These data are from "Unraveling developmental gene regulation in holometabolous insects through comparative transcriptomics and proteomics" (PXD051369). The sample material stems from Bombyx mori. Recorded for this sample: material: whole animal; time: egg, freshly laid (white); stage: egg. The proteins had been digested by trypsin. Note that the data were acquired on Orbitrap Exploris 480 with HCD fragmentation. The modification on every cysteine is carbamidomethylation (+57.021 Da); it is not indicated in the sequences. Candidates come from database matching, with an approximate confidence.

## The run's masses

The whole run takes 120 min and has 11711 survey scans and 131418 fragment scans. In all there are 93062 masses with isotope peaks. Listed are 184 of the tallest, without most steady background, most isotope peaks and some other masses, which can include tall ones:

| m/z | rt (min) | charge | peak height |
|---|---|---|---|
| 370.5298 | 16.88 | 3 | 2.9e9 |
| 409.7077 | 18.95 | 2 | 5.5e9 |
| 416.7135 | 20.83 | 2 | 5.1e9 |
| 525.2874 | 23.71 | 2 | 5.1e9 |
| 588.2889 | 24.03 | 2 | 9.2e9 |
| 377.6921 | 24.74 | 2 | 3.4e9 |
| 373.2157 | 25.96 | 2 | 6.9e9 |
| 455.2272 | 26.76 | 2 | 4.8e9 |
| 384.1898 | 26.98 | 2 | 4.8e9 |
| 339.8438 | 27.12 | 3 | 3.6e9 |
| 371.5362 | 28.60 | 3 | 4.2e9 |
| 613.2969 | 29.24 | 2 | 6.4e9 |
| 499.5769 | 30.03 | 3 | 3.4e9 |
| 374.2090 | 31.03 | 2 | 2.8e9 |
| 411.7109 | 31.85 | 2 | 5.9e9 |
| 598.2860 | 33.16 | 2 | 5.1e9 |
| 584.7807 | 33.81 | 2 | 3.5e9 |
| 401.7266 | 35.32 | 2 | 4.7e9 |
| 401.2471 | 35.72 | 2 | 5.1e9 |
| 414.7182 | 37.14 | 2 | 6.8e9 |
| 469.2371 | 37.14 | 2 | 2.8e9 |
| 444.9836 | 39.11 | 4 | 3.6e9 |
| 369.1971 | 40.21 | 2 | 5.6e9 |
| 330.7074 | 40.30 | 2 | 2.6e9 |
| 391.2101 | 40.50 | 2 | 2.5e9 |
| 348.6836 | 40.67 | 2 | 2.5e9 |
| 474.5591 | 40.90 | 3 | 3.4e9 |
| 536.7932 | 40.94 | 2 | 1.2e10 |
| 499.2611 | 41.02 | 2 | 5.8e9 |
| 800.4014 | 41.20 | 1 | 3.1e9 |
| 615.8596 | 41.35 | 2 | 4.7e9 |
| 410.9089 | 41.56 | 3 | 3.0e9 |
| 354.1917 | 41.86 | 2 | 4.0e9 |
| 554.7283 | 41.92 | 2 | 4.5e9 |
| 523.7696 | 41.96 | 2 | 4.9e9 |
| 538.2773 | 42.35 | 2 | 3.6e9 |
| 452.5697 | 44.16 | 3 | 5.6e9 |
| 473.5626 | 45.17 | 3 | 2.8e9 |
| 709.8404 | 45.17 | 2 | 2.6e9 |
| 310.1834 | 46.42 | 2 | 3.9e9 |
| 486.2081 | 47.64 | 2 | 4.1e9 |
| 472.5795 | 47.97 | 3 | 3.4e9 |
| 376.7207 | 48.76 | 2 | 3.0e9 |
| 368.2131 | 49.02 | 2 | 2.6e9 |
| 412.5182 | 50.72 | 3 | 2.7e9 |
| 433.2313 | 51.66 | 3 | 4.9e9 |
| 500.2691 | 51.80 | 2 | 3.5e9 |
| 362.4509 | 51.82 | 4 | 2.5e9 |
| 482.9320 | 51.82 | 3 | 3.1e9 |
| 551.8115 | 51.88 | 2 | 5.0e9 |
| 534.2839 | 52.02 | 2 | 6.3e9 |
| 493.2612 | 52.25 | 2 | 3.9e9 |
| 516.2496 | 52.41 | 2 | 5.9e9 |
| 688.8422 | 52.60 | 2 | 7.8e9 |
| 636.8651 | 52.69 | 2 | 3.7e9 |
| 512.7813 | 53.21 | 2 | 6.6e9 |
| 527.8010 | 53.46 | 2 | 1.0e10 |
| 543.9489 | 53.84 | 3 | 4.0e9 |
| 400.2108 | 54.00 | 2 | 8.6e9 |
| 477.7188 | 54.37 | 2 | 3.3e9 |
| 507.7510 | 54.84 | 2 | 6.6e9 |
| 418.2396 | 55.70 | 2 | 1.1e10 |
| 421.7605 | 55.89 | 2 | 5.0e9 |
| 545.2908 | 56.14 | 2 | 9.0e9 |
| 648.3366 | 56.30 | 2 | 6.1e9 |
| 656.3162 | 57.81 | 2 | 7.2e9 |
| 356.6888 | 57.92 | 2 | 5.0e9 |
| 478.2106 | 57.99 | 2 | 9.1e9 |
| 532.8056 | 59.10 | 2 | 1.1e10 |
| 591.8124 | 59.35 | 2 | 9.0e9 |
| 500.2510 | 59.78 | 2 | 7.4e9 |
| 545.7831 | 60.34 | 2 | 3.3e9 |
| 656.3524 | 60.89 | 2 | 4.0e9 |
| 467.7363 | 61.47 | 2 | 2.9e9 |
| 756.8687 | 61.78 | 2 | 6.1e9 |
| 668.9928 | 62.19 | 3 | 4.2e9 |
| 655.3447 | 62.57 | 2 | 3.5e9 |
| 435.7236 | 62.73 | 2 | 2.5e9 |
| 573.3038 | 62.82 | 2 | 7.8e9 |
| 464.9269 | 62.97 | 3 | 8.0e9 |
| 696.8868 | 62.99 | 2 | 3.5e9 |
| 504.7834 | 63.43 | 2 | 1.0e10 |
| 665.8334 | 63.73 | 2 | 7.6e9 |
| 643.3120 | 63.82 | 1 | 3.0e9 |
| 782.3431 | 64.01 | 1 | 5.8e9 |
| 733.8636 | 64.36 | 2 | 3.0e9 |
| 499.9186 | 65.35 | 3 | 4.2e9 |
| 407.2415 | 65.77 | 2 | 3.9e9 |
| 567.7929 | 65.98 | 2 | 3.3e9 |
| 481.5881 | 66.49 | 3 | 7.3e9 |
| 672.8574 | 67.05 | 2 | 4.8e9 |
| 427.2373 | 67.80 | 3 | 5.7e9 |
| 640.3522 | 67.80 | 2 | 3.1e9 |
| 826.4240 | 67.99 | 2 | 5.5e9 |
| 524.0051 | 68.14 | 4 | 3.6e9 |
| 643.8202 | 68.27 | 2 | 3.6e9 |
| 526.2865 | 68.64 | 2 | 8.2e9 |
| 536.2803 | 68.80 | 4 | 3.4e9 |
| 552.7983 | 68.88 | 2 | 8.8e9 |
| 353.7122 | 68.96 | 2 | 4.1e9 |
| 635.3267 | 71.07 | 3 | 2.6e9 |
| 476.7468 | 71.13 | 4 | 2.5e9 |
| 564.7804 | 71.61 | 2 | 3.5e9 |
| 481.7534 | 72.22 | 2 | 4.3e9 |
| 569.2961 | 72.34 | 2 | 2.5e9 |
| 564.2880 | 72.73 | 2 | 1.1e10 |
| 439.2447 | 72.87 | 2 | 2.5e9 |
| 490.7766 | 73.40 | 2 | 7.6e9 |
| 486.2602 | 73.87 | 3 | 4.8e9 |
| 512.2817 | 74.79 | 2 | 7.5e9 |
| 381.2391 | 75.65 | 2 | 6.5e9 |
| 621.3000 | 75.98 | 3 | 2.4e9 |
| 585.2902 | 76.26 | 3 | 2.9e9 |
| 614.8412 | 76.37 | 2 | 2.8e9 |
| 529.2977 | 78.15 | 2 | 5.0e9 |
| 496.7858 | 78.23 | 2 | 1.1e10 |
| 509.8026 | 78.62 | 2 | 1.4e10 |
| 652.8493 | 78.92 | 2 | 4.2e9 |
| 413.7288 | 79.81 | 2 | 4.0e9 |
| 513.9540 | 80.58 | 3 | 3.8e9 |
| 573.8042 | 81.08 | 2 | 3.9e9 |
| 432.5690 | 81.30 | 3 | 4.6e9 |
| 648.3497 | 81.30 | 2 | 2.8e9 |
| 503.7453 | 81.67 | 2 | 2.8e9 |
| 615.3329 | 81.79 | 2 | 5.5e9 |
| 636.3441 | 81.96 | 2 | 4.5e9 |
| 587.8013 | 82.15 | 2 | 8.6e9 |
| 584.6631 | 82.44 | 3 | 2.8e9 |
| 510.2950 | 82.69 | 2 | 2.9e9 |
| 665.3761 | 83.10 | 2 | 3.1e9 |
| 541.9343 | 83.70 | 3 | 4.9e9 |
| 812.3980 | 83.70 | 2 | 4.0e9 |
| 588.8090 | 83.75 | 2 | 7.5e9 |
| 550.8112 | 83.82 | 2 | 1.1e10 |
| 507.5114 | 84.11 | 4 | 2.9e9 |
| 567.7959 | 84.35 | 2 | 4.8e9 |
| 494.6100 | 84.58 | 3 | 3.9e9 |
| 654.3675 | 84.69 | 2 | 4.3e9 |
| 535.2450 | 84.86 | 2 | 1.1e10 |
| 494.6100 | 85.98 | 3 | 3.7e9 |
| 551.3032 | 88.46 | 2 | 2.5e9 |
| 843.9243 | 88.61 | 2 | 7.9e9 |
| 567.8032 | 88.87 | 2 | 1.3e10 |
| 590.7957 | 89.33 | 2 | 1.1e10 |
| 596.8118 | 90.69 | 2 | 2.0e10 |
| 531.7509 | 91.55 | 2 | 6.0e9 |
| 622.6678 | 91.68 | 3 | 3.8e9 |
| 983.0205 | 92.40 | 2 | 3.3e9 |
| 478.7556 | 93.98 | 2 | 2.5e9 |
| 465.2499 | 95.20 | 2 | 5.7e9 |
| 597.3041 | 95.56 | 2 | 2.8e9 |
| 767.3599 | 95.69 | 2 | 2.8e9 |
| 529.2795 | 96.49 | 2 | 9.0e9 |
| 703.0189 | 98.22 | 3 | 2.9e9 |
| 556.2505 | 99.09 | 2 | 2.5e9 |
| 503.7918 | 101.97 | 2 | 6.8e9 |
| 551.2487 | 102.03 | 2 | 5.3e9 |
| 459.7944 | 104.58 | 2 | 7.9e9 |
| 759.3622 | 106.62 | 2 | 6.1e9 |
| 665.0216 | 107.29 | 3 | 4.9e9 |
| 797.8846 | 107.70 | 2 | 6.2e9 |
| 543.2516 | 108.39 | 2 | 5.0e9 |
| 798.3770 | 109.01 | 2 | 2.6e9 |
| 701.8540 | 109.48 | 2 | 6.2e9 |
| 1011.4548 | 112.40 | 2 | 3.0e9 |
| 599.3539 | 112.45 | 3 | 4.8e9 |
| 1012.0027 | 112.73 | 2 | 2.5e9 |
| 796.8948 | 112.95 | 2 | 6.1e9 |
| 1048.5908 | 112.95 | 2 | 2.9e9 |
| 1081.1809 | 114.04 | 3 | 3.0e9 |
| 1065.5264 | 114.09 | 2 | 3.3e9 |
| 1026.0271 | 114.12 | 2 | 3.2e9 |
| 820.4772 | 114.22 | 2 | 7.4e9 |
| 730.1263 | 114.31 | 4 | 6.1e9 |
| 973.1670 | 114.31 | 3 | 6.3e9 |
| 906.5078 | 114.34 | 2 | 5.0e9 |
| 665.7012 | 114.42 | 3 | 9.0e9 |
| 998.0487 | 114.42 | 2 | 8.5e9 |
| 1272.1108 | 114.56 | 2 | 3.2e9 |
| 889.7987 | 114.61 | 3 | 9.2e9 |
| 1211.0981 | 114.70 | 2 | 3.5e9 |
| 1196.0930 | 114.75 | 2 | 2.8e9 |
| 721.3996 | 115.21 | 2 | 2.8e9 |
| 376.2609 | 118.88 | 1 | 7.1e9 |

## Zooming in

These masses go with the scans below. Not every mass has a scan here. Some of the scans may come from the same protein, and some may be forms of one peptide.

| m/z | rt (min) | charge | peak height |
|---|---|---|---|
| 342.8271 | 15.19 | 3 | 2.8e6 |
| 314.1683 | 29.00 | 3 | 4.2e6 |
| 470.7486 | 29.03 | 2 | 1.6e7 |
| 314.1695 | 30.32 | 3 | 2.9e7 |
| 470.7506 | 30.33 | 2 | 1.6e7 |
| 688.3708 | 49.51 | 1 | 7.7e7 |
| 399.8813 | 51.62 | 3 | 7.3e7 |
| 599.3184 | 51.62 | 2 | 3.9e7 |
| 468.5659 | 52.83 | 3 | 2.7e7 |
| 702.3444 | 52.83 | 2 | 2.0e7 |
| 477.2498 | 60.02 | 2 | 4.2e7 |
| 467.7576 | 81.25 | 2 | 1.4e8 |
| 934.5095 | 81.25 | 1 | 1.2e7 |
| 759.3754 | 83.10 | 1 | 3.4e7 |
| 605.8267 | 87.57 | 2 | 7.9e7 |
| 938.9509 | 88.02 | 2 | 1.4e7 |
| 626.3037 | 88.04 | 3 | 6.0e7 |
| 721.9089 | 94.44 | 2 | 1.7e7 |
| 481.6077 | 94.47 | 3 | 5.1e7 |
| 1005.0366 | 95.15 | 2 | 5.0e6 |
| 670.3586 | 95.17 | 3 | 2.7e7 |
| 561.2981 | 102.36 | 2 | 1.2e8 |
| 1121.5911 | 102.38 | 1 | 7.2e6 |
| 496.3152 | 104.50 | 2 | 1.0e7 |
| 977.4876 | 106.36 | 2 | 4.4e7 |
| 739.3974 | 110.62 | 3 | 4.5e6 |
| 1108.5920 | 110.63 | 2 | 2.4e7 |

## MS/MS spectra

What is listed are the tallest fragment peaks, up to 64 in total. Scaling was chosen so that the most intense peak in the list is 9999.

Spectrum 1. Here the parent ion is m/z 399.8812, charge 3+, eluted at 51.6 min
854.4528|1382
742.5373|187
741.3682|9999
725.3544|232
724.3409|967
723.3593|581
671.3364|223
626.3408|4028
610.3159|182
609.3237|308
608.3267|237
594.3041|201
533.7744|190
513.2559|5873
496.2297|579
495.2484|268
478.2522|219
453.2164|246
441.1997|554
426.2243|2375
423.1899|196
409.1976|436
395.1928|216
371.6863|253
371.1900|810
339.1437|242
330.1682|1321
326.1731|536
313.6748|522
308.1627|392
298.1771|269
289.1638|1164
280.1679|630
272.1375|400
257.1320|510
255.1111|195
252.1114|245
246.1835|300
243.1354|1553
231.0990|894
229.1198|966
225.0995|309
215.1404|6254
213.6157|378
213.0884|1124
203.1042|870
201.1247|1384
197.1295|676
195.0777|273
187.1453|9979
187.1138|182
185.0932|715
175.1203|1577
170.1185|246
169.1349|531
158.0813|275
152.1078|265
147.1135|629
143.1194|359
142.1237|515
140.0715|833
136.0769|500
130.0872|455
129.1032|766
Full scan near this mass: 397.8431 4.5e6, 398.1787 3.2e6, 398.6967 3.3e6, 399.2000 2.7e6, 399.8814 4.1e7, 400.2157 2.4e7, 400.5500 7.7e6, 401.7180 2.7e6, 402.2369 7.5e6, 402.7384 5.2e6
Proposed sequence: LETIDLSHNR [99%]
Explained peaks: y1 at 175.1203, y2 at 289.1638, y3 at 426.2243, y3^2 at 213.6157, y4 at 513.2559, y4^2 at 257.1320, y5 at 626.3408, y5^2 at 313.6748, y6 at 741.3682, y6^2 at 371.1900, y7 at 854.4528, y8^2 at 478.2522, b2 at 243.1354, y2-NH3 at 272.1375, y3-NH3 at 409.1976, y4-H2O at 495.2484, y4-NH3 at 496.2297, y5-H2O at 608.3267, y6-H2O at 723.3593, y6-NH3 at 724.3409, y9-H2O^2 at 533.7744, b3-H2O at 326.1731, a2 at 215.1404, int LS at 201.1247, int ET-CO at 203.1042, int ET-H2O at 213.0884, int SH at 225.0995, int ID at 229.1198, int ET at 231.0990, int HN at 252.1114, int TID at 330.1682, int SHN at 339.1437

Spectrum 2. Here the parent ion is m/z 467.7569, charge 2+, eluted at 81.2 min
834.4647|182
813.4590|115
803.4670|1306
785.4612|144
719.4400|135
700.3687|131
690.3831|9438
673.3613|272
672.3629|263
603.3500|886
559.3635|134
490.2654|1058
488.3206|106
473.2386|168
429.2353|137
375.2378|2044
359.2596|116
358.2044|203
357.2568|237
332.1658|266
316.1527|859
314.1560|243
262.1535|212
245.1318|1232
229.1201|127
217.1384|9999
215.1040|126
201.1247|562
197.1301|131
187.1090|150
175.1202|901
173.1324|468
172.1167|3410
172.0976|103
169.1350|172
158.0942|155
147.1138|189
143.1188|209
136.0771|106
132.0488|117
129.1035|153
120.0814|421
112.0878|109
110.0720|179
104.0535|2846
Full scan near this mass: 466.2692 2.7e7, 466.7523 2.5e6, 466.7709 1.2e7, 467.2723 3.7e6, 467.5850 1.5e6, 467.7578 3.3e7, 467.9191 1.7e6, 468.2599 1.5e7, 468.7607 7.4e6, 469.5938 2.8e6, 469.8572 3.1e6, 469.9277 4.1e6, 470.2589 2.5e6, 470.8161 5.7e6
Proposed sequence: MISLDLSR [99%]
Explained peaks: y1 at 175.1202, y2 at 262.1535, y3 at 375.2378, y4 at 490.2654, y5 at 603.3500, y6 at 690.3831, y7 at 803.4670, b2 at 245.1318, b3 at 332.1658, b6 at 673.3613, y1-NH3 at 158.0942, y4-NH3 at 473.2386, y7-H2O at 785.4612, b3-H2O at 314.1560, a2 at 217.1384, int IS at 201.1247, int LD at 229.1201, int SLD at 316.1527, int ISLD at 429.2353, immonium M at 104.0535, immonium R-NH3 at 112.0878

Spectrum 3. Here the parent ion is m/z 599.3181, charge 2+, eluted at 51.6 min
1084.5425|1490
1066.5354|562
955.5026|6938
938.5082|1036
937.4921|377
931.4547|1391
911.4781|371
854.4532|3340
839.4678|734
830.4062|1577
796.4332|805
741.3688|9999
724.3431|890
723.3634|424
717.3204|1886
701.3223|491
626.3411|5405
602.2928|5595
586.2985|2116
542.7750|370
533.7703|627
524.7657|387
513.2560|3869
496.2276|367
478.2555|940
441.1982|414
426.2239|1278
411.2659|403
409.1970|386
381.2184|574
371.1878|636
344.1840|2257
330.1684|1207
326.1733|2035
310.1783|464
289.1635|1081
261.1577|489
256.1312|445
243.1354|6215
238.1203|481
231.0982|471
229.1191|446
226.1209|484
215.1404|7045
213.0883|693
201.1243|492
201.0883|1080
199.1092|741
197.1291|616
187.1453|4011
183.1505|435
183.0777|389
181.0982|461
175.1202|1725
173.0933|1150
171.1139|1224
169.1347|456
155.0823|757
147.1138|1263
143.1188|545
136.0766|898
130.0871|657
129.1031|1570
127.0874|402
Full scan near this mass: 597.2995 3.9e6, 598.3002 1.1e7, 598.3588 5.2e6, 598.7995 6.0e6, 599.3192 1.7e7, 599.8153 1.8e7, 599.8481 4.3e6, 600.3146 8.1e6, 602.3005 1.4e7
The same neutral mass as scan 1, in a different charge state and at about the same time. Shared peaks include that scan's y2, y3, y4, y5, y6, y6^2, y7 and y8^2.
Proposed sequence: LETIDLSHNR [99%]
Explained peaks: y1 at 175.1202, y2 at 289.1635, y3 at 426.2239, y4 at 513.2560, y5 at 626.3411, y6 at 741.3688, y6^2 at 371.1878, y7 at 854.4532, y8 at 955.5026, y8^2 at 478.2555, y9 at 1084.5425, y9^2 at 542.7750, b2 at 243.1354, b3 at 344.1840, y3-NH3 at 409.1970, y4-NH3 at 496.2276, y6-H2O at 723.3634, y6-NH3 at 724.3431, y8-H2O at 937.4921, y9-H2O at 1066.5354, y9-H2O^2 at 533.7703, b3-H2O at 326.1733, a2 at 215.1404, int LS at 201.1243, int ET-H2O at 213.0883, int ID at 229.1191, int ET at 231.0982, int TID at 330.1684

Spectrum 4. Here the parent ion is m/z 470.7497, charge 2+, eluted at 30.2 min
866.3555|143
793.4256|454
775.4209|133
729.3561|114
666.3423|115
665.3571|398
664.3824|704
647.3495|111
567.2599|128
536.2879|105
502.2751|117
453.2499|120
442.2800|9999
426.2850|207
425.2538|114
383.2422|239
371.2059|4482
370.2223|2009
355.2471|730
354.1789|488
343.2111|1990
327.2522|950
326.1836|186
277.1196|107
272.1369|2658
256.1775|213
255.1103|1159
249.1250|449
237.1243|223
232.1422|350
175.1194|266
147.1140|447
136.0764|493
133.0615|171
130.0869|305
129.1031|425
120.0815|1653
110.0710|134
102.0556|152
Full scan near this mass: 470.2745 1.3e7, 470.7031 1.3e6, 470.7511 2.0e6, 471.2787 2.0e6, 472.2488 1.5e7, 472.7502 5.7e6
Proposed sequence: FETRPYK [90%]
Explained peaks: y1 at 147.1140, y5 at 664.3824, y6 at 793.4256, b2 at 277.1196, y1-H2O at 129.1031, y1-NH3 at 130.0869, y5-NH3 at 647.3495, y6-H2O at 775.4209, a2 at 249.1250, immonium E at 102.0556, immonium F at 120.0815, immonium Y at 136.0764

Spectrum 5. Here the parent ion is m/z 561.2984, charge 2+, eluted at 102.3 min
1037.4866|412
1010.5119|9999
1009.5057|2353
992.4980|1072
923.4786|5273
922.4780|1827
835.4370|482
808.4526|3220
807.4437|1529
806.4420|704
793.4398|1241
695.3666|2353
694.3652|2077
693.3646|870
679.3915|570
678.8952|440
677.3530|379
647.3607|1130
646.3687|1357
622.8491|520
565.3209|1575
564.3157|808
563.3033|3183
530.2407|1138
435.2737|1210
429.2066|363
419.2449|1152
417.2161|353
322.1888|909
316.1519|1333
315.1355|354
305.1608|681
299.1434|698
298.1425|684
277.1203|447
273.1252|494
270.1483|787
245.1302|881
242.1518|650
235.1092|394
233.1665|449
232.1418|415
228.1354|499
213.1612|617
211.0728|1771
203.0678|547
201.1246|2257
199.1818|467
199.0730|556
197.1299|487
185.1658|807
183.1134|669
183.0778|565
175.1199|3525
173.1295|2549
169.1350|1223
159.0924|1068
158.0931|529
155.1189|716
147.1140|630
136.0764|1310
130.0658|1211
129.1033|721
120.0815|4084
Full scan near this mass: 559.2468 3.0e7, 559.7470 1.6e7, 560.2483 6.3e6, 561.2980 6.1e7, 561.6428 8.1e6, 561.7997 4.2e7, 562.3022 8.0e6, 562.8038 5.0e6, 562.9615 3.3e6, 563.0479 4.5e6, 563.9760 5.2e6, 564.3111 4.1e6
Proposed sequence: ISDLEELFR [99%]
Explained peaks: y1 at 175.1199, y2 at 322.1888, y3 at 435.2737, y4 at 564.3157, y5 at 693.3646, y6 at 806.4420, b2 at 201.1246, b3 at 316.1519, y1-NH3 at 158.0931, y2-NH3 at 305.1608, b2-H2O at 183.1134, b3-H2O at 298.1425, a2 at 173.1295, immonium F at 120.0815

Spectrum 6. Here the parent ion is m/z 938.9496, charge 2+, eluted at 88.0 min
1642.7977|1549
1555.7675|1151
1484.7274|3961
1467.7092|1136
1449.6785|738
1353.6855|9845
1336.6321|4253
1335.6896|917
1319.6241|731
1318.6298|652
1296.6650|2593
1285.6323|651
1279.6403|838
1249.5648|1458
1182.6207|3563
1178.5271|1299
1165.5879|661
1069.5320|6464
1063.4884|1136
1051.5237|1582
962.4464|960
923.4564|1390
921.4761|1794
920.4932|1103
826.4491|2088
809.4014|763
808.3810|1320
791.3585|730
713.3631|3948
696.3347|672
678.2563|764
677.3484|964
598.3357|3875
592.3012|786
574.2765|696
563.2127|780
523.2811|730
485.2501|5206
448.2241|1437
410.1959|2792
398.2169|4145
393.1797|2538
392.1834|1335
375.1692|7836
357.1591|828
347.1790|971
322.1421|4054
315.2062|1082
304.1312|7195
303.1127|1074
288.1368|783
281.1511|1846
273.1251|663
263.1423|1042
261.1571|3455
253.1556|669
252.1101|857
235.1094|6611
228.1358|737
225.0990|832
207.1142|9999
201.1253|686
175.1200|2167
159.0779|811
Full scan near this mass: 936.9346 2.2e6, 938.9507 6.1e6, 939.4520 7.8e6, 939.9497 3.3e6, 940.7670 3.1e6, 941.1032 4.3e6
Proposed sequence: SFSAMGNLENLDLSHNK [99%]
Explained peaks: y2 at 261.1571, y3 at 398.2169, y4 at 485.2501, y5 at 598.3357, y6 at 713.3631, y7 at 826.4491, y9 at 1069.5320, y10 at 1182.6207, y11 at 1296.6650, y12 at 1353.6855, y12^2 at 677.3484, y13 at 1484.7274, y14 at 1555.7675, y15 at 1642.7977, b2 at 235.1094, b3 at 322.1421, b4 at 393.1797, y6-NH3 at 696.3347, y8-NH3 at 923.4564, y9-H2O at 1051.5237, y10-NH3 at 1165.5879, y11-NH3 at 1279.6403, y13-NH3 at 1467.7092, b3-H2O at 304.1312, b4-H2O at 375.1692, b7-NH3 at 678.2563, a2 at 207.1142, int SA at 159.0779, int LS at 201.1253, int SH at 225.0990, int NL at 228.1358, int HN at 252.1101, int MGN at 303.1127

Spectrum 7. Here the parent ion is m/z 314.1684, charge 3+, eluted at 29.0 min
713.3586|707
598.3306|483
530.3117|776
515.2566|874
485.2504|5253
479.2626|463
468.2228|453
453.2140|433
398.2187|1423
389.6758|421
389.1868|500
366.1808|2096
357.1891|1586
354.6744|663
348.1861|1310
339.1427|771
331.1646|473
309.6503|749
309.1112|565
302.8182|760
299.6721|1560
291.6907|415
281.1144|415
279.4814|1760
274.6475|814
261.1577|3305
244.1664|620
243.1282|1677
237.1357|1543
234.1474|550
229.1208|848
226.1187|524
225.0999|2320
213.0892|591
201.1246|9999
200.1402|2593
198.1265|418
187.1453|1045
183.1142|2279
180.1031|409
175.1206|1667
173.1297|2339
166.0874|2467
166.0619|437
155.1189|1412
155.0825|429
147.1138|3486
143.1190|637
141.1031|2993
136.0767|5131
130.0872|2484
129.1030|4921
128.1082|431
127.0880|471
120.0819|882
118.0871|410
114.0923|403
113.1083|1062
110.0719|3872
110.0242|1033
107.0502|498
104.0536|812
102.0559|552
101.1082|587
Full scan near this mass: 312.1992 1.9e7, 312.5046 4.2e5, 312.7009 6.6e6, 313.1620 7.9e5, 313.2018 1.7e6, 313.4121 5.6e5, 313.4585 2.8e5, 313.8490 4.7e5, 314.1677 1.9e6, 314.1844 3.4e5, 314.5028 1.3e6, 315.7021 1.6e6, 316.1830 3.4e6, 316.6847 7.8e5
Against scan 6, this peptide measures about 936.40 Da lighter. The peaks in common include scan 6's y2, y3, y4, y5 and y6.
Proposed sequence: NLDLSHNK [99%]
Explained peaks: y1 at 147.1138, y2 at 261.1577, y3 at 398.2187, y4 at 485.2504, y4^2 at 243.1282, y5 at 598.3306, y5^2 at 299.6721, y6 at 713.3586, y6^2 at 357.1891, y1-H2O at 129.1030, y1-NH3 at 130.0872, y4-NH3 at 468.2228, y6-H2O^2 at 348.1861, b7-NH3^2 at 389.1868, a2 at 200.1402, int SHN at 339.1427, int DLSH at 453.2140, immonium K at 101.1082, immonium H at 110.0719

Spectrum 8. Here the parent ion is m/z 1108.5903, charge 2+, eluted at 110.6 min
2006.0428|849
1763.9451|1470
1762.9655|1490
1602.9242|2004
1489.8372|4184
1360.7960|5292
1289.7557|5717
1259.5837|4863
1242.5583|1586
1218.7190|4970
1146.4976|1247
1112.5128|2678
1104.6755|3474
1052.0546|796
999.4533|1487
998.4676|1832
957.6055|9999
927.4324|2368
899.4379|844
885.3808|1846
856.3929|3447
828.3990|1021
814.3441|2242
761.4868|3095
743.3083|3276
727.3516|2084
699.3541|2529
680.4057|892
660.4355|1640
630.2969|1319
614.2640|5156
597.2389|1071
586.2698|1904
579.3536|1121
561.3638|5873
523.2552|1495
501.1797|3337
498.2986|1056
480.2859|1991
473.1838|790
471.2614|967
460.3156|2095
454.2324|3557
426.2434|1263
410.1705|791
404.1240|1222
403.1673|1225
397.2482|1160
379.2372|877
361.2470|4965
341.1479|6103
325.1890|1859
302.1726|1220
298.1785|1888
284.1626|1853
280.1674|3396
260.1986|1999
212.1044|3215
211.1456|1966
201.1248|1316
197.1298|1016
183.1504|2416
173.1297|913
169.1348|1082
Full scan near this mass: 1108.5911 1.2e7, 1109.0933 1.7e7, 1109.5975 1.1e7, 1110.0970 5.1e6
Proposed sequence: LPNECLEAANFPVTVTVTLK [99%]
Explained peaks: y2 at 260.1986, y3 at 361.2470, y4 at 460.3156, y5 at 561.3638, y6 at 660.4355, y7 at 761.4868, y9 at 957.6055, y10 at 1104.6755, y11 at 1218.7190, y12 at 1289.7557, y13 at 1360.7960, y14 at 1489.8372, y15 at 1602.9242, y16 at 1762.9655, y18 at 2006.0428, y19^2 at 1052.0546, b2 at 211.1456, b3 at 325.1890, b4 at 454.2324, b5 at 614.2640, b6 at 727.3516, b7 at 856.3929, b8 at 927.4324, b9 at 998.4676, b10 at 1112.5128, b11 at 1259.5837, b5-NH3 at 597.2389, b11-NH3 at 1242.5583, a2 at 183.1504, a5 at 586.2698, a6 at 699.3541, a7 at 828.3990, a8 at 899.4379, int PV-CO at 169.1348, int VT-CO at 173.1297, int PV at 197.1298, int VT at 201.1248, int PN at 212.1044, int PVT-H2O at 280.1674, int TVT-H2O at 284.1626, int PVT at 298.1785, int TVT at 302.1726, int PNE at 341.1479, int PVTV at 397.2482, int ECL at 403.1673, int NEC at 404.1240, int PVTVT at 498.2986, int PNEC at 501.1797, int PNECLE at 743.3083

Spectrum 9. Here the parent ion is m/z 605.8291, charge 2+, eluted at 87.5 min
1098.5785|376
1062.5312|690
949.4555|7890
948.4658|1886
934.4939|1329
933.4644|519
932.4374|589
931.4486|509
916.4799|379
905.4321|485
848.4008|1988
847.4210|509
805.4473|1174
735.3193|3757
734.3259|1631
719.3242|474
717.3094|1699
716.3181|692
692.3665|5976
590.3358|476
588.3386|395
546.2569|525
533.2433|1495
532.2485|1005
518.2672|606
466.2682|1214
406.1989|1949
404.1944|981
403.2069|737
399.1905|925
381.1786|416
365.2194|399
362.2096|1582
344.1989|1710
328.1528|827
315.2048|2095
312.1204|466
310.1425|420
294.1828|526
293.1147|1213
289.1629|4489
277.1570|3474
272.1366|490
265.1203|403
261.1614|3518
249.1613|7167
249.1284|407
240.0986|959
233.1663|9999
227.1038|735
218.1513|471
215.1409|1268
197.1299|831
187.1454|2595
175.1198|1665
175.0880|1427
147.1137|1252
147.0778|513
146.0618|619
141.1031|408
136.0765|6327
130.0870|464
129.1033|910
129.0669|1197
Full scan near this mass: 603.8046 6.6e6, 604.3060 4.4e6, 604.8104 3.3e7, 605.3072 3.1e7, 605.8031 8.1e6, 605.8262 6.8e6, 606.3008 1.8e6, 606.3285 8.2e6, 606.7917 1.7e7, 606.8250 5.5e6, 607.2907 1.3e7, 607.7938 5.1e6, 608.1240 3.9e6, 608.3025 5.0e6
Proposed sequence: LYEIPETAFK [90%]
Explained peaks: y1 at 147.1137, y2 at 294.1828, y3 at 365.2194, y4 at 466.2682, y6 at 692.3665, y7 at 805.4473, y8 at 934.4939, b2 at 277.1570, b3 at 406.1989, y1-H2O at 129.1033, y1-NH3 at 130.0870, y8-H2O at 916.4799, a2 at 249.1613, int PET-H2O at 310.1425, int PET at 328.1528, int PETA at 399.1905, int PETAF at 546.2569, immonium Y at 136.0765

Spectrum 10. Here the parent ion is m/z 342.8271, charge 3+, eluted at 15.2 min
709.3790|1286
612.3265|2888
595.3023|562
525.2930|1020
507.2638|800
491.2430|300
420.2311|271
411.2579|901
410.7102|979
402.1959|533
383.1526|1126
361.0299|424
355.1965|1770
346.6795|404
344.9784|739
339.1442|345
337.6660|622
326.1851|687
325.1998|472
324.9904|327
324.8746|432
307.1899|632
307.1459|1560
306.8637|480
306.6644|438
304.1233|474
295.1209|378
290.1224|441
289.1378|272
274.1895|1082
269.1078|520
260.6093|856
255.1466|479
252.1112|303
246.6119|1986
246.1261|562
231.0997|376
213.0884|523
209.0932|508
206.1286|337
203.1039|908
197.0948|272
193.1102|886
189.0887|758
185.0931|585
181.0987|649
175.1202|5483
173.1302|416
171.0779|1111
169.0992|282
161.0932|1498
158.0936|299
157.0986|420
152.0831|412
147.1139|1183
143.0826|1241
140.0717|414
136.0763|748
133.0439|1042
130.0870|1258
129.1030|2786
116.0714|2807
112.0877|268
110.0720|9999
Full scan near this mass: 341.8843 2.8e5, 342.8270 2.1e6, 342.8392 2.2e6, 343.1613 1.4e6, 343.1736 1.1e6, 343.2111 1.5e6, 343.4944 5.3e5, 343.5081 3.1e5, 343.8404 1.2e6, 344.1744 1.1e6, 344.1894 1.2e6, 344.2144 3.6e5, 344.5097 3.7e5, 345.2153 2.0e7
Proposed sequence: HMGGHSICK [99%]
Explained peaks: y1 at 147.1139, y2 at 307.1459, y3 at 420.2311, y4 at 507.2638, b2 at 269.1078, b4 at 383.1526, b5^2 at 260.6093, b6^2 at 304.1233, y1-H2O at 129.1030, y1-NH3 at 130.0870, y2-H2O at 289.1378, y2-NH3 at 290.1224, b6-H2O^2 at 295.1209, int GGH at 252.1112, int GGHS at 339.1442, immonium H at 110.0720, immonium C(cam) at 133.0439

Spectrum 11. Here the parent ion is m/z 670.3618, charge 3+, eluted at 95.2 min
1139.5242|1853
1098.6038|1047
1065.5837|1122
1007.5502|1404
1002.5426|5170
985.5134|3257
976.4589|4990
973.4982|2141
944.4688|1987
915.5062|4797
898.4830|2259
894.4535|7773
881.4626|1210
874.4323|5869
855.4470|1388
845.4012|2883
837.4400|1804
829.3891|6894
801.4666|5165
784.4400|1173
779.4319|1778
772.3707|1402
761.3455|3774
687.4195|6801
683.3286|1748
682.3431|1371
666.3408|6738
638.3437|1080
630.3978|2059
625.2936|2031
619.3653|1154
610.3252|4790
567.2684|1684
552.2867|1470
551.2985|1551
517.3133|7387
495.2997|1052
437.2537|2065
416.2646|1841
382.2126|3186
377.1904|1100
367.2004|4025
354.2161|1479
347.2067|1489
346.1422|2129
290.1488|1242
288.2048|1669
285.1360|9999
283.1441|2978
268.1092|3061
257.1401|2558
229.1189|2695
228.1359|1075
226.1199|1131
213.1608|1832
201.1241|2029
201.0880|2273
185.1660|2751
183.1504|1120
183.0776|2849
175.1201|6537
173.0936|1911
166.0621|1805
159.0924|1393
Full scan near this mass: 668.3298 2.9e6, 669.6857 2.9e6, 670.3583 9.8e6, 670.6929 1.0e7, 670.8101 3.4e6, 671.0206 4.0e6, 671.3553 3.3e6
Proposed sequence: FHPAGGVLDLSNNGLTQLR [99%]
Explained peaks: y1 at 175.1201, y2 at 288.2048, y3 at 416.2646, y4 at 517.3133, y5 at 630.3978, y6 at 687.4195, y7 at 801.4666, y8 at 915.5062, y9 at 1002.5426, b2 at 285.1360, b6 at 567.2684, b7 at 666.3408, b8 at 779.4319, b9 at 894.4535, y7-NH3 at 784.4400, y8-NH3 at 898.4830, y9-NH3 at 985.5134, y10-NH3 at 1098.6038, a2 at 257.1401, a7 at 638.3437, int VL-CO at 185.1660, int LS at 201.1241, int VL at 213.1608, int PAG at 226.1199, int LD at 229.1189, int PAGG at 283.1441, int PAGGV at 382.2126, int PAGGVL at 495.2997

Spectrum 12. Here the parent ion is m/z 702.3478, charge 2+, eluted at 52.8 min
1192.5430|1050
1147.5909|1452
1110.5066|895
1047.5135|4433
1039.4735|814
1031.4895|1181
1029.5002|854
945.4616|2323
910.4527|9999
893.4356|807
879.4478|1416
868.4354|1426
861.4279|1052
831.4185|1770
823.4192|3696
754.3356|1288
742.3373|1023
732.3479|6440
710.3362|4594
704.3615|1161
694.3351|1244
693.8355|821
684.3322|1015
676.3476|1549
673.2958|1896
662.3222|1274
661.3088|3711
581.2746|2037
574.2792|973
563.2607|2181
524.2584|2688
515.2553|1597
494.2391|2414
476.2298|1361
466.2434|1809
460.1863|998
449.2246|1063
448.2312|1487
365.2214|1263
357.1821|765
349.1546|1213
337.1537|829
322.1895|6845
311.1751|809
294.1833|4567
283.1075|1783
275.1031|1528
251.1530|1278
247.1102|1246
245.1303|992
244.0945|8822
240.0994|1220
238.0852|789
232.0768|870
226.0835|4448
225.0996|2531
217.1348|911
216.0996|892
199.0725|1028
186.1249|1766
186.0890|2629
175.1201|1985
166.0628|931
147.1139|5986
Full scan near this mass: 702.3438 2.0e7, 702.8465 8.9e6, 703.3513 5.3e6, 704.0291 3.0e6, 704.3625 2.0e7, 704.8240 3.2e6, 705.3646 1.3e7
Proposed sequence: ENIHSLGQCAFK [99%]
Explained peaks: y1 at 147.1139, y2 at 294.1833, y3 at 365.2214, y6 at 710.3362, y7 at 823.4192, y8 at 910.4527, y9 at 1047.5135, y9^2 at 524.2584, b2 at 244.0945, b3 at 357.1821, b4 at 494.2391, b5 at 581.2746, b8 at 879.4478, b9 at 1039.4735, b10 at 1110.5066, y8-NH3 at 893.4356, y9-H2O at 1029.5002, y9-H2O^2 at 515.2553, b2-H2O at 226.0835, b4-H2O at 476.2298, b5-H2O at 563.2607, b6-H2O at 676.3476, b8-H2O at 861.4279, a2 at 216.0996, a4 at 466.2434, precursor-NH3^2 at 693.8355, int GQ at 186.0890, int HS at 225.0996, int CA at 232.0768, int IH at 251.1530, precursor-NH3^2 isotope at 694.3351

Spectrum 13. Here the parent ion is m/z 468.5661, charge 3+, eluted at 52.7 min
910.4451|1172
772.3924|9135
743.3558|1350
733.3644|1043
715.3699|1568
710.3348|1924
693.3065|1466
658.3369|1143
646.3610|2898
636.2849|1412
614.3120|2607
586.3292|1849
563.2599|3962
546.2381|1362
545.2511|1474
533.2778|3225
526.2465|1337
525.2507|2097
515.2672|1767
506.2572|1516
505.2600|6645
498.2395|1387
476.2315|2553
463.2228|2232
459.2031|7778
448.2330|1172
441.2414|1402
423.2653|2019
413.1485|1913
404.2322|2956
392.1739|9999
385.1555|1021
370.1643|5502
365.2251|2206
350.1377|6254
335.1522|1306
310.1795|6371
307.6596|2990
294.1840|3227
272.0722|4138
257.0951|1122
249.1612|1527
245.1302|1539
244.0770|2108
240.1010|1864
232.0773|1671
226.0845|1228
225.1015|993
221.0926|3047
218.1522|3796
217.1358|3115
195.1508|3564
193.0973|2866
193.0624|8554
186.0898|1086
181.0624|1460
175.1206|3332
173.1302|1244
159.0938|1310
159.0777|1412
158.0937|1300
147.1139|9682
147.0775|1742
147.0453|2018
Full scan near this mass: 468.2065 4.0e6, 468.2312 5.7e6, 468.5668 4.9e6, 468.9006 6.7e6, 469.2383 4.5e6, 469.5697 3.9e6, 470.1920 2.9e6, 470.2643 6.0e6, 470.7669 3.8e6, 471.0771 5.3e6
The same neutral mass as scan 12, in a different charge state and at about the same time. The peaks in common include that scan's y1, y2, y3, y6 and y8.
Proposed sequence: ENIHSLGQCAFK [99%]
Explained peaks: y1 at 147.1139, y2 at 294.1840, y3 at 365.2251, y4 at 525.2507, y6 at 710.3348, y8 at 910.4451, y5-NH3 at 636.2849, y6-NH3 at 693.3065, b2-H2O at 226.0845, b4-H2O at 476.2315, b5-H2O at 563.2599, b7-H2O at 733.3644

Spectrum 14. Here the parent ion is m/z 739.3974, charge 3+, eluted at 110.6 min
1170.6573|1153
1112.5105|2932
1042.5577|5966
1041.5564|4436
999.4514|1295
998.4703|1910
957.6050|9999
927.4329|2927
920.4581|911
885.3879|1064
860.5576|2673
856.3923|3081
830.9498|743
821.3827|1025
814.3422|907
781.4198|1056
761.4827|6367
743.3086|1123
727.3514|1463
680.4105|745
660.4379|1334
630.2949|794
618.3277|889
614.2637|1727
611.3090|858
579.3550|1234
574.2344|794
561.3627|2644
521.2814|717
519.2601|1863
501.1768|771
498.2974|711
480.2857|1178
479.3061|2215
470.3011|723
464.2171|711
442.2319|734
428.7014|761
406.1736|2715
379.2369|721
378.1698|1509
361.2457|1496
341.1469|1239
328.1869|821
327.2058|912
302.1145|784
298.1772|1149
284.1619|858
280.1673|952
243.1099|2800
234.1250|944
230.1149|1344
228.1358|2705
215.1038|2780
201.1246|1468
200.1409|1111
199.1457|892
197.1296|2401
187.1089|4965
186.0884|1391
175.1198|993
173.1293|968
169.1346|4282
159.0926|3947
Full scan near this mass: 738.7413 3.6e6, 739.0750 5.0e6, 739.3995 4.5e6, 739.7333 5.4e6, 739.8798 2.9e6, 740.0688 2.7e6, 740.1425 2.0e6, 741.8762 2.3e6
Same neutral mass as scan 8, in a different charge state and at about the same time. The peaks in common include that scan's b8, b9, b10, y3, y5, y6, y7 and y9.
Proposed sequence: LPNECLEAANFPVTVTVTLK [98%]
Explained peaks: y3 at 361.2457, y5 at 561.3627, y6 at 660.4379, y7 at 761.4827, y8 at 860.5576, y9 at 957.6050, y9^2 at 479.3061, b5 at 614.2637, b6 at 727.3514, b7 at 856.3923, b8 at 927.4329, b9 at 998.4703, b10 at 1112.5105, y9-H2O^2 at 470.3011, int PVT-H2O at 280.1673, int PVT at 298.1772, int PNE at 341.1469, int PVTVT at 498.2974, int PNEC at 501.1768, int PNECLE at 743.3086

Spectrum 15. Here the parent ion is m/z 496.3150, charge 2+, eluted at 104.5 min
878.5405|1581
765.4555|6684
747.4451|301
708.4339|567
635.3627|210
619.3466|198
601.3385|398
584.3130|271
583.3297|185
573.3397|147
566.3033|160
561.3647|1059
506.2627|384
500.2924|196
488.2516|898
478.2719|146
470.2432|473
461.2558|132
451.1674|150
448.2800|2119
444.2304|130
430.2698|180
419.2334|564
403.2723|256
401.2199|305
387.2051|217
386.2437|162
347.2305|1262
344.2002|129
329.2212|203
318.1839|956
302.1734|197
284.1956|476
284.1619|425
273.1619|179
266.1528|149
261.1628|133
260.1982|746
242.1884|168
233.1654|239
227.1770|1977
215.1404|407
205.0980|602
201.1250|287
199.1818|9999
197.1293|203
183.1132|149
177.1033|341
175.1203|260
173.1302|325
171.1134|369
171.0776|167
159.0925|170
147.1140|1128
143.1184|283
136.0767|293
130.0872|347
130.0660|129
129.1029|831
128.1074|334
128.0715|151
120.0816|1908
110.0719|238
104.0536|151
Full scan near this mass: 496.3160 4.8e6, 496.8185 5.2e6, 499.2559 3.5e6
Proposed sequence: LLGFITSLK [99%]
Explained peaks: y1 at 147.1140, y2 at 260.1982, y3 at 347.2305, y4 at 448.2800, y5 at 561.3647, y6 at 708.4339, y7 at 765.4555, y8 at 878.5405, b2 at 227.1770, b3 at 284.1956, y1-H2O at 129.1029, y1-NH3 at 130.0872, y2-H2O at 242.1884, y3-H2O at 329.2212, y4-H2O at 430.2698, y7-H2O at 747.4451, a2 at 199.1818, int LG-CO at 143.1184, int LG at 171.1134, int SL-CO at 173.1302, int GF-CO at 177.1033, int SL-H2O at 183.1132, int IT-H2O at 197.1293, int SL at 201.1250, int GF at 205.0980, int IT at 215.1404, int FI-CO at 233.1654, int FI at 261.1628, int ITS-H2O at 284.1619, int ITS at 302.1734, int LGF at 318.1839, int GFIT at 419.2334, immonium F at 120.0816

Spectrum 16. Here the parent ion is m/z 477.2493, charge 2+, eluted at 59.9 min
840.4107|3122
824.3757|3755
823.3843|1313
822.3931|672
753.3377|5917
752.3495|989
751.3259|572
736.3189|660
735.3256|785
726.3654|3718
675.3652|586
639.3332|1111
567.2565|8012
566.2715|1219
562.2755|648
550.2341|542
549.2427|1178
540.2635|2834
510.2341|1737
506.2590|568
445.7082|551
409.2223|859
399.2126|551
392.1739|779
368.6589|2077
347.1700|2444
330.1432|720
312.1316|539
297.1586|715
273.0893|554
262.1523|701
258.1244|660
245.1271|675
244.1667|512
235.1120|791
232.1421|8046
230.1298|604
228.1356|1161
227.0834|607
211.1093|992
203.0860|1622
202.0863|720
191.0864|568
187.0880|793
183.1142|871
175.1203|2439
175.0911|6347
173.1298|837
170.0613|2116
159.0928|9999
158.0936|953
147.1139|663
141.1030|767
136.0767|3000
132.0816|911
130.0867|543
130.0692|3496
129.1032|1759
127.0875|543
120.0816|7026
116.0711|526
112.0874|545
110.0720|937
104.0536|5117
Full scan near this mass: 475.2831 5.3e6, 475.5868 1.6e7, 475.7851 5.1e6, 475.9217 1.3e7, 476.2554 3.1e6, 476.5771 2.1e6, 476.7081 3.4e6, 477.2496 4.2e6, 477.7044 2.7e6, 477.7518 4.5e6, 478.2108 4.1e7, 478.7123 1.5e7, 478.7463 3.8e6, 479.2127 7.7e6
Proposed sequence: INSVMFSR [99%]
Explained peaks: y1 at 175.1203, y2 at 262.1523, y3 at 409.2223, y4 at 540.2635, y5 at 639.3332, y6 at 726.3654, y7 at 840.4107, b2 at 228.1356, y1-NH3 at 158.0936, y2-NH3 at 245.1271, y7-H2O at 822.3931, y7-NH3 at 823.3843, b2-NH3 at 211.1093, b3-H2O at 297.1586, immonium M at 104.0536, immonium R-NH3 at 112.0874, immonium F at 120.0816

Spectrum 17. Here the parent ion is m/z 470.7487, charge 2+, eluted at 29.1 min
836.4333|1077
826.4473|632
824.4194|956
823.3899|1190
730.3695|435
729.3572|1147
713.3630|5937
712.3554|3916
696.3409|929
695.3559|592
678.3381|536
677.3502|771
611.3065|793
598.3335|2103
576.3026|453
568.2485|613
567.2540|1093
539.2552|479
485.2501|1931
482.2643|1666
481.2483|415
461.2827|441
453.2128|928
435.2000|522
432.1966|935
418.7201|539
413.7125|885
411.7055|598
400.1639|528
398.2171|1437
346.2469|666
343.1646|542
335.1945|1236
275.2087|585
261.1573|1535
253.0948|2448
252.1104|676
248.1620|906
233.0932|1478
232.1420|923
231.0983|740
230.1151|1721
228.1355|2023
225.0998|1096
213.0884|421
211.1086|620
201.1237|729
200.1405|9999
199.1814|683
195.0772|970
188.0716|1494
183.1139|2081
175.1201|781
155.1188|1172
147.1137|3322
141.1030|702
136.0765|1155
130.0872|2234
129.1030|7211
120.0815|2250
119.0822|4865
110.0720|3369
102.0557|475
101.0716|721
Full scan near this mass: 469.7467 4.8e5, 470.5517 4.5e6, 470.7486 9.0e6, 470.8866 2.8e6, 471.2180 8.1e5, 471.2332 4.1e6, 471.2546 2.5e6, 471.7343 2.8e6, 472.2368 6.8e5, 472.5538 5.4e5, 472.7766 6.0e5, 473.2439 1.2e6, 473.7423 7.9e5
The same neutral mass as scan 7, at another charge and at about the same time. Recurring here: scan 7's y1, y2, y3, y4, y5 and y6.
Proposed sequence: NLDLSHNK [99%]
Explained peaks: y1 at 147.1137, y2 at 261.1573, y3 at 398.2171, y4 at 485.2501, y5 at 598.3335, y6 at 713.3630, y7 at 826.4473, b2 at 228.1355, b3 at 343.1646, y1-H2O at 129.1030, y1-NH3 at 130.0872, y6-H2O at 695.3559, y6-NH3 at 696.3409, b2-NH3 at 211.1086, a2 at 200.1405, int DLSH at 453.2128, immonium H at 110.0720
Likely co-fragmented peptide: TQTEFSTK (2+, m/z 471.23): b2 at 230.1151, y2 at 248.1620, y3 at 335.1945, y4 at 482.2643, y5 at 611.3065, y6 at 712.3554

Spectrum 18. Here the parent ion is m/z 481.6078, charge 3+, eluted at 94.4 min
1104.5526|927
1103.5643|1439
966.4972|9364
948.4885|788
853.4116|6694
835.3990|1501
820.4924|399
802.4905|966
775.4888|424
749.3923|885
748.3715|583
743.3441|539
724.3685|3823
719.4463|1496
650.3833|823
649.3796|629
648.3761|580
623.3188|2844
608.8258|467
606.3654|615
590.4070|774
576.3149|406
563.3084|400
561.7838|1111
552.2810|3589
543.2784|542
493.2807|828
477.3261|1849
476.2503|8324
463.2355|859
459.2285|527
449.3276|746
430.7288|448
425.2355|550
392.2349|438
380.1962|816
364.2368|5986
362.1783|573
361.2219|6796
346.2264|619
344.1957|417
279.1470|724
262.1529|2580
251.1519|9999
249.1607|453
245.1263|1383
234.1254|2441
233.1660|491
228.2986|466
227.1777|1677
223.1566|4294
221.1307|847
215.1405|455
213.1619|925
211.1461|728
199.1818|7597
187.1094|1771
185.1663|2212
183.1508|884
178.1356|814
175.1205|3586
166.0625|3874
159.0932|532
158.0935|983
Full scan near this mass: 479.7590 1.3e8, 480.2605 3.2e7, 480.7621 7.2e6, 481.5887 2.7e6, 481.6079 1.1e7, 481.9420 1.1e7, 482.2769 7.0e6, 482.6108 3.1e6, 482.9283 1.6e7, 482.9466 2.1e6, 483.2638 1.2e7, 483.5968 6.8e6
Proposed sequence: IIIHLETFDVSR [99%]
Explained peaks: y1 at 175.1205, y2 at 262.1529, y3 at 361.2219, y4 at 476.2503, y5 at 623.3188, y6 at 724.3685, y7 at 853.4116, y8 at 966.4972, y9 at 1103.5643, y9^2 at 552.2810, y10^2 at 608.8258, b2 at 227.1777, b4 at 477.3261, b5 at 590.4070, b6 at 719.4463, b7 at 820.4924, y1-NH3 at 158.0935, y2-NH3 at 245.1263, y3-NH3 at 344.1957, y4-NH3 at 459.2285, y7-H2O at 835.3990, y8-H2O at 948.4885, y9-H2O^2 at 543.2784, b7-H2O at 802.4905, a2 at 199.1818, a4 at 449.3276, int VS at 187.1094, int IH-CO at 223.1566, int IH at 251.1519, int IIH at 364.2368, int HLE at 380.1962, int IHLE at 493.2807

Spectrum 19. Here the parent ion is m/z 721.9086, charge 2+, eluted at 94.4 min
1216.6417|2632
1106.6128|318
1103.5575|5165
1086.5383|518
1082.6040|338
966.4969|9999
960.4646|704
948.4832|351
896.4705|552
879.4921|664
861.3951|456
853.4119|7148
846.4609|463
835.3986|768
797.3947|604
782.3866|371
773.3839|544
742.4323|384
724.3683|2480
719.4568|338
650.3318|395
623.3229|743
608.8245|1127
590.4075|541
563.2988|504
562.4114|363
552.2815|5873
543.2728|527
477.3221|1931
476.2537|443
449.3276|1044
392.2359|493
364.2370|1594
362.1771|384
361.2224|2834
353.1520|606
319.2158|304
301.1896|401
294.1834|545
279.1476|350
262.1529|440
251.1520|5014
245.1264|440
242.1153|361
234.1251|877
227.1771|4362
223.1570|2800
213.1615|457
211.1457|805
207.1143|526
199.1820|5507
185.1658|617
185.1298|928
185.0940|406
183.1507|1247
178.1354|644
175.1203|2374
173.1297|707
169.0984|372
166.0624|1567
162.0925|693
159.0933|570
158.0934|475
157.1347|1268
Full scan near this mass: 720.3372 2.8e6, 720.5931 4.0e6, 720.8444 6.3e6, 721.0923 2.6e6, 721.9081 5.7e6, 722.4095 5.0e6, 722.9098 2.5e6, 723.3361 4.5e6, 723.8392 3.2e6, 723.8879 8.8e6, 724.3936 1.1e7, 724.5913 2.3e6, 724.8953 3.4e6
The same neutral mass as scan 18, at another charge and at about the same time. Shared peaks include scan 18's y4, y5, y6, y7, y8, y9, y9^2 and y10^2.
Proposed sequence: IIIHLETFDVSR [99%]
Explained peaks: y1 at 175.1203, y2 at 262.1529, y3 at 361.2224, y4 at 476.2537, y5 at 623.3229, y6 at 724.3683, y7 at 853.4119, y8 at 966.4969, y9 at 1103.5575, y9^2 at 552.2815, y10 at 1216.6417, y10^2 at 608.8245, b2 at 227.1771, b4 at 477.3221, b5 at 590.4075, b6 at 719.4568, b9 at 1082.6040, y1-NH3 at 158.0934, y2-NH3 at 245.1264, y7-H2O at 835.3986, y8-H2O at 948.4832, y9-NH3 at 1086.5383, y9-H2O^2 at 543.2728, a2 at 199.1820, a4 at 449.3276, a5 at 562.4114, int IH-CO at 223.1570, int IH at 251.1520, int FDV at 362.1771, int IIH at 364.2370

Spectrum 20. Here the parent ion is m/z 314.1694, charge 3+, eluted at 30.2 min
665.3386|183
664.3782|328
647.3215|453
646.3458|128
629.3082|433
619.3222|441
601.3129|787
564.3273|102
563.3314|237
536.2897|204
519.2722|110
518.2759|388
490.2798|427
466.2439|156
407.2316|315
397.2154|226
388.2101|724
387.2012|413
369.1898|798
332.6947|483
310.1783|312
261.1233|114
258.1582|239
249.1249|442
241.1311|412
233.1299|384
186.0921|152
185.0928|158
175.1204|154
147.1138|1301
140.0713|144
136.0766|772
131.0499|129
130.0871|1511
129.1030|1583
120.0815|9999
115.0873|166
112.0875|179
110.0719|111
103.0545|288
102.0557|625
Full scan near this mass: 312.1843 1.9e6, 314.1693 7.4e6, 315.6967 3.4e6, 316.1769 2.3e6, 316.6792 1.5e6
Proposed sequence: FETRPYK [99%]
Explained peaks: y1 at 147.1138, y2 at 310.1783, y3 at 407.2316, y4 at 563.3314, y5 at 664.3782, y5^2 at 332.6947, y6^2 at 397.2154, y1-H2O at 129.1030, y1-NH3 at 130.0871, y6-H2O^2 at 388.2101, a2 at 249.1249, int PY-CO at 233.1299, int TR at 258.1582, int PY at 261.1233, int ETR-H2O at 369.1898, int ETR at 387.2012, int TRPY at 518.2759, immonium E at 102.0557, immonium R-NH3 at 112.0875, immonium F at 120.0815, immonium Y at 136.0766

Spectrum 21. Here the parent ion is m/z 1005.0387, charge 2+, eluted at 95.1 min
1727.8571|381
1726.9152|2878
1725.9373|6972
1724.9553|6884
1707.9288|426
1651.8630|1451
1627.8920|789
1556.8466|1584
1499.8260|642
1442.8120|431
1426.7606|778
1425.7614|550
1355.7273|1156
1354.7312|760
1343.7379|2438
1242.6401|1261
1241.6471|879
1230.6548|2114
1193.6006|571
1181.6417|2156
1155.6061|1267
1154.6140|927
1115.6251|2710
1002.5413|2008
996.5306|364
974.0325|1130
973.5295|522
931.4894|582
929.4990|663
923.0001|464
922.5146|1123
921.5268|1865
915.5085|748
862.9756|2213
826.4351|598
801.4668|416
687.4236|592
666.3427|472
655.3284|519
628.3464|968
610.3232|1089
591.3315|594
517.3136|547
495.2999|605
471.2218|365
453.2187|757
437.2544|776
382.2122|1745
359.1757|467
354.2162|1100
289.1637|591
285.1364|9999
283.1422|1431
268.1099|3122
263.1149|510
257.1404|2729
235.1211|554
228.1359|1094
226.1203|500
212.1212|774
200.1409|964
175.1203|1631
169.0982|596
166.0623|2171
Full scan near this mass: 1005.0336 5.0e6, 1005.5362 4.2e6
Same neutral mass as scan 11, in a different charge state and at about the same time. The peaks in common include scan 11's b2, b7, y1, y4, y6, y7, y8 and y9.
Proposed sequence: FHPAGGVLDLSNNGLTQLR [99%]
Explained peaks: y1 at 175.1203, y4 at 517.3136, y6 at 687.4236, y7 at 801.4668, y8 at 915.5085, y9 at 1002.5413, y10 at 1115.6251, y11 at 1230.6548, y12 at 1343.7379, y13 at 1442.8120, y14 at 1499.8260, y15 at 1556.8466, y16 at 1627.8920, y17 at 1724.9553, y17^2 at 862.9756, b2 at 285.1364, b7 at 666.3427, y17-NH3 at 1707.9288, y18-NH3^2 at 923.0001, a2 at 257.1404, precursor-NH3^2 at 996.5306, int PA at 169.0982, int PAG at 226.1203, int HP at 235.1211, int PAGG at 283.1422, int PAGGV at 382.2122, int PAGGVL at 495.2999
Likely co-fragmented peptide: NLMPGTNTPYPPVPENIR (2+, m/z 1005.52): b2 at 228.1359, b3 at 359.1757, y5 at 628.3464, y8 at 921.5268, y10 at 1181.6417, y15 at 1651.8630

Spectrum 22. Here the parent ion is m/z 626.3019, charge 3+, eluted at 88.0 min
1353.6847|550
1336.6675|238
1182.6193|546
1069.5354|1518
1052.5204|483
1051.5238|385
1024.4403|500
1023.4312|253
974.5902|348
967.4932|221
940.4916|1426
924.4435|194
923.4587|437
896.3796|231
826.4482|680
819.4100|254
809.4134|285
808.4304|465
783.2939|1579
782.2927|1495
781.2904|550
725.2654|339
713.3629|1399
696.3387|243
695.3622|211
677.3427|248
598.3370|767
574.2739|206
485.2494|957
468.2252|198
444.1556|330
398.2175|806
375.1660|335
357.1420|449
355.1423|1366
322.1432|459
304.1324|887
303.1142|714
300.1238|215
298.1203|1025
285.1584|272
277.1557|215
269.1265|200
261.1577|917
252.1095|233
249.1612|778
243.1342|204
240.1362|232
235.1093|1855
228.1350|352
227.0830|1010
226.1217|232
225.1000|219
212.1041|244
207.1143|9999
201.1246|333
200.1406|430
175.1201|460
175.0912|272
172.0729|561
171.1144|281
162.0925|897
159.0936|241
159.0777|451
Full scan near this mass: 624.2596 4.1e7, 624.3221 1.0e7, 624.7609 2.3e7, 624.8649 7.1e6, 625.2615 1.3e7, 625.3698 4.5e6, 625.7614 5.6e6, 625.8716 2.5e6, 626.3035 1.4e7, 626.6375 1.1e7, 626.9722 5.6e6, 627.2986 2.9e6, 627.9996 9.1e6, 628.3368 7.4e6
The same neutral mass as scan 6, in a different charge state and at about the same time. Recurring here: scan 6's y4, y5, y6, y7, y9, y10, y12 and y12^2.
Proposed sequence: SFSAMGNLENLDLSHNK [99%]
Explained peaks: y2 at 261.1577, y3 at 398.2175, y4 at 485.2494, y5 at 598.3370, y6 at 713.3629, y7 at 826.4482, y8 at 940.4916, y9 at 1069.5354, y10 at 1182.6193, y12 at 1353.6847, y12^2 at 677.3427, b2 at 235.1093, b3 at 322.1432, y4-NH3 at 468.2252, y6-NH3 at 696.3387, y7-H2O at 808.4304, y7-NH3 at 809.4134, y8-NH3 at 923.4587, y9-H2O at 1051.5238, y12-NH3 at 1336.6675, b3-H2O at 304.1324, b4-H2O at 375.1660, a2 at 207.1143, int SA at 159.0777, int GN at 172.0729, int NL-CO at 200.1406, int LS at 201.1246, int SH at 225.1000, int NL at 228.1350, int LE at 243.1342, int HN at 252.1095, int GNL at 285.1584, int MGN at 303.1142, y9-H2O isotope at 1052.5204

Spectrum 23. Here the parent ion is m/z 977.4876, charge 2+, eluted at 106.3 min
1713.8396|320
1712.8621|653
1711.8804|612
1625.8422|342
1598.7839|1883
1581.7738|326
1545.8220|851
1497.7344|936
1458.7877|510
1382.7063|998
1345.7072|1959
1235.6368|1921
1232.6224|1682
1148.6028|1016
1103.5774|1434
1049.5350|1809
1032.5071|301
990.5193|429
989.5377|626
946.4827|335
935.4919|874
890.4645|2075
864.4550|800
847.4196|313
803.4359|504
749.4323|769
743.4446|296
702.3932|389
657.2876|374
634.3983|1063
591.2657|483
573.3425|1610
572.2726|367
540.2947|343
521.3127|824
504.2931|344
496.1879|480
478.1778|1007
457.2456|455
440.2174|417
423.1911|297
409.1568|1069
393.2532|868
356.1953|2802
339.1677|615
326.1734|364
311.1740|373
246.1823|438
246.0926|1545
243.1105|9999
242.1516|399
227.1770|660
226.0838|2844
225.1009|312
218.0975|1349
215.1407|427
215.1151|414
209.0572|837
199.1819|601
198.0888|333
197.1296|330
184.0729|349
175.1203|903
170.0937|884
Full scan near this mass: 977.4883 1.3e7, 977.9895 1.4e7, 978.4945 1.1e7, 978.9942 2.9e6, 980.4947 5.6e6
Proposed sequence: NQITDFSVNADDLQFVK [99%]
Explained peaks: y2 at 246.1823, y3 at 393.2532, y4 at 521.3127, y5 at 634.3983, y6 at 749.4323, y7 at 864.4550, y8 at 935.4919, y9 at 1049.5350, y10 at 1148.6028, y11 at 1235.6368, y12 at 1382.7063, y13 at 1497.7344, y14 at 1598.7839, y15 at 1711.8804, b2 at 243.1105, b3 at 356.1953, b4 at 457.2456, b5 at 572.2726, y7-NH3 at 847.4196, y9-NH3 at 1032.5071, b2-H2O at 225.1009, b2-NH3 at 226.0838, b3-NH3 at 339.1677, b4-NH3 at 440.2174, a2 at 215.1151, int IT-H2O at 197.1296, int IT at 215.1407, int QI at 242.1516

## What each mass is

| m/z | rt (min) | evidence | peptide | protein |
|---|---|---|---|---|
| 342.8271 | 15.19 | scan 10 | HMGGHSICK | Uncharacterized protein (A0A8R1WG48) |
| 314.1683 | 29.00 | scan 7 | NLDLSHNK | Uncharacterized protein (A0A8R1WG48) |
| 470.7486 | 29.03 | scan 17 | NLDLSHNK | Uncharacterized protein (A0A8R1WG48) |
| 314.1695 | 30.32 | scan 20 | FETRPYK | Uncharacterized protein (A0A8R1WG48) |
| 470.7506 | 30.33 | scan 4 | FETRPYK | Uncharacterized protein (A0A8R1WG48) |
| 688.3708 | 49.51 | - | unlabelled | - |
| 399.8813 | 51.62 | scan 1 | LETIDLSHNR | Uncharacterized protein (A0A8R1WG48) |
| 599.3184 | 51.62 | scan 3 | LETIDLSHNR | Uncharacterized protein (A0A8R1WG48) |
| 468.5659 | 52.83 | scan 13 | ENIHSLGQCAFK | Uncharacterized protein (A0A8R1WG48) |
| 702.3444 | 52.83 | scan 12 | ENIHSLGQCAFK | Uncharacterized protein (A0A8R1WG48) |
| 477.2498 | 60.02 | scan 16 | INSVMFSR | Uncharacterized protein (A0A8R1WG48) |
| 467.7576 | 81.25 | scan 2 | MISLDLSR | Uncharacterized protein (A0A8R1WG48) |
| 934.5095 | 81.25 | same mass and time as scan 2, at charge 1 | MISLDLSR | Uncharacterized protein (A0A8R1WG48) |
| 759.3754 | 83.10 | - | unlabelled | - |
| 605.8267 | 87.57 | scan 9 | LYEIPETAFK | Uncharacterized protein (A0A8R1WG48) |
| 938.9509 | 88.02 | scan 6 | SFSAMGNLENLDLSHNK | Uncharacterized protein (A0A8R1WG48) |
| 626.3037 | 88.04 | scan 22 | SFSAMGNLENLDLSHNK | Uncharacterized protein (A0A8R1WG48) |
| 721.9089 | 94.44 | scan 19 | IIIHLETFDVSR | Uncharacterized protein (A0A8R1WG48) |
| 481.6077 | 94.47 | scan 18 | IIIHLETFDVSR | Uncharacterized protein (A0A8R1WG48) |
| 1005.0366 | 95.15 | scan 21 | FHPAGGVLDLSNNGLTQLR | Uncharacterized protein (A0A8R1WG48) |
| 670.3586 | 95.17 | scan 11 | FHPAGGVLDLSNNGLTQLR | Uncharacterized protein (A0A8R1WG48) |
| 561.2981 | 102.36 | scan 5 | ISDLEELFR | Uncharacterized protein (A0A8R1WG48) |
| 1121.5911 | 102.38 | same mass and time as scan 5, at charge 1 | ISDLEELFR | Uncharacterized protein (A0A8R1WG48) |
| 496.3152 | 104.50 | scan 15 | LLGFITSLK | Uncharacterized protein (A0A8R1WG48) |
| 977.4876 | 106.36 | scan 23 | NQITDFSVNADDLQFVK | Uncharacterized protein (A0A8R1WG48) |
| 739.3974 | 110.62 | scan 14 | LPNECLEAANFPVTVTVTLK | Uncharacterized protein (A0A8R1WG48) |
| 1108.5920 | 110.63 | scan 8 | LPNECLEAANFPVTVTVTLK | Uncharacterized protein (A0A8R1WG48) |

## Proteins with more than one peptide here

- Scans 1, 2, 3, 4, 5, 6, 7, 8, 9, 10, 11, 12, 13, 14, 15, 16, 17, 18, 19, 20, 21, 22 and 23: 15 peptides of Uncharacterized protein (A0A8R1WG48). These scans cover residues 40-51, 63-82, 97-105, 148-173, 265-276, 282-289, 293-301, 359-383, 399-425 and 451-469 of its 726 residues.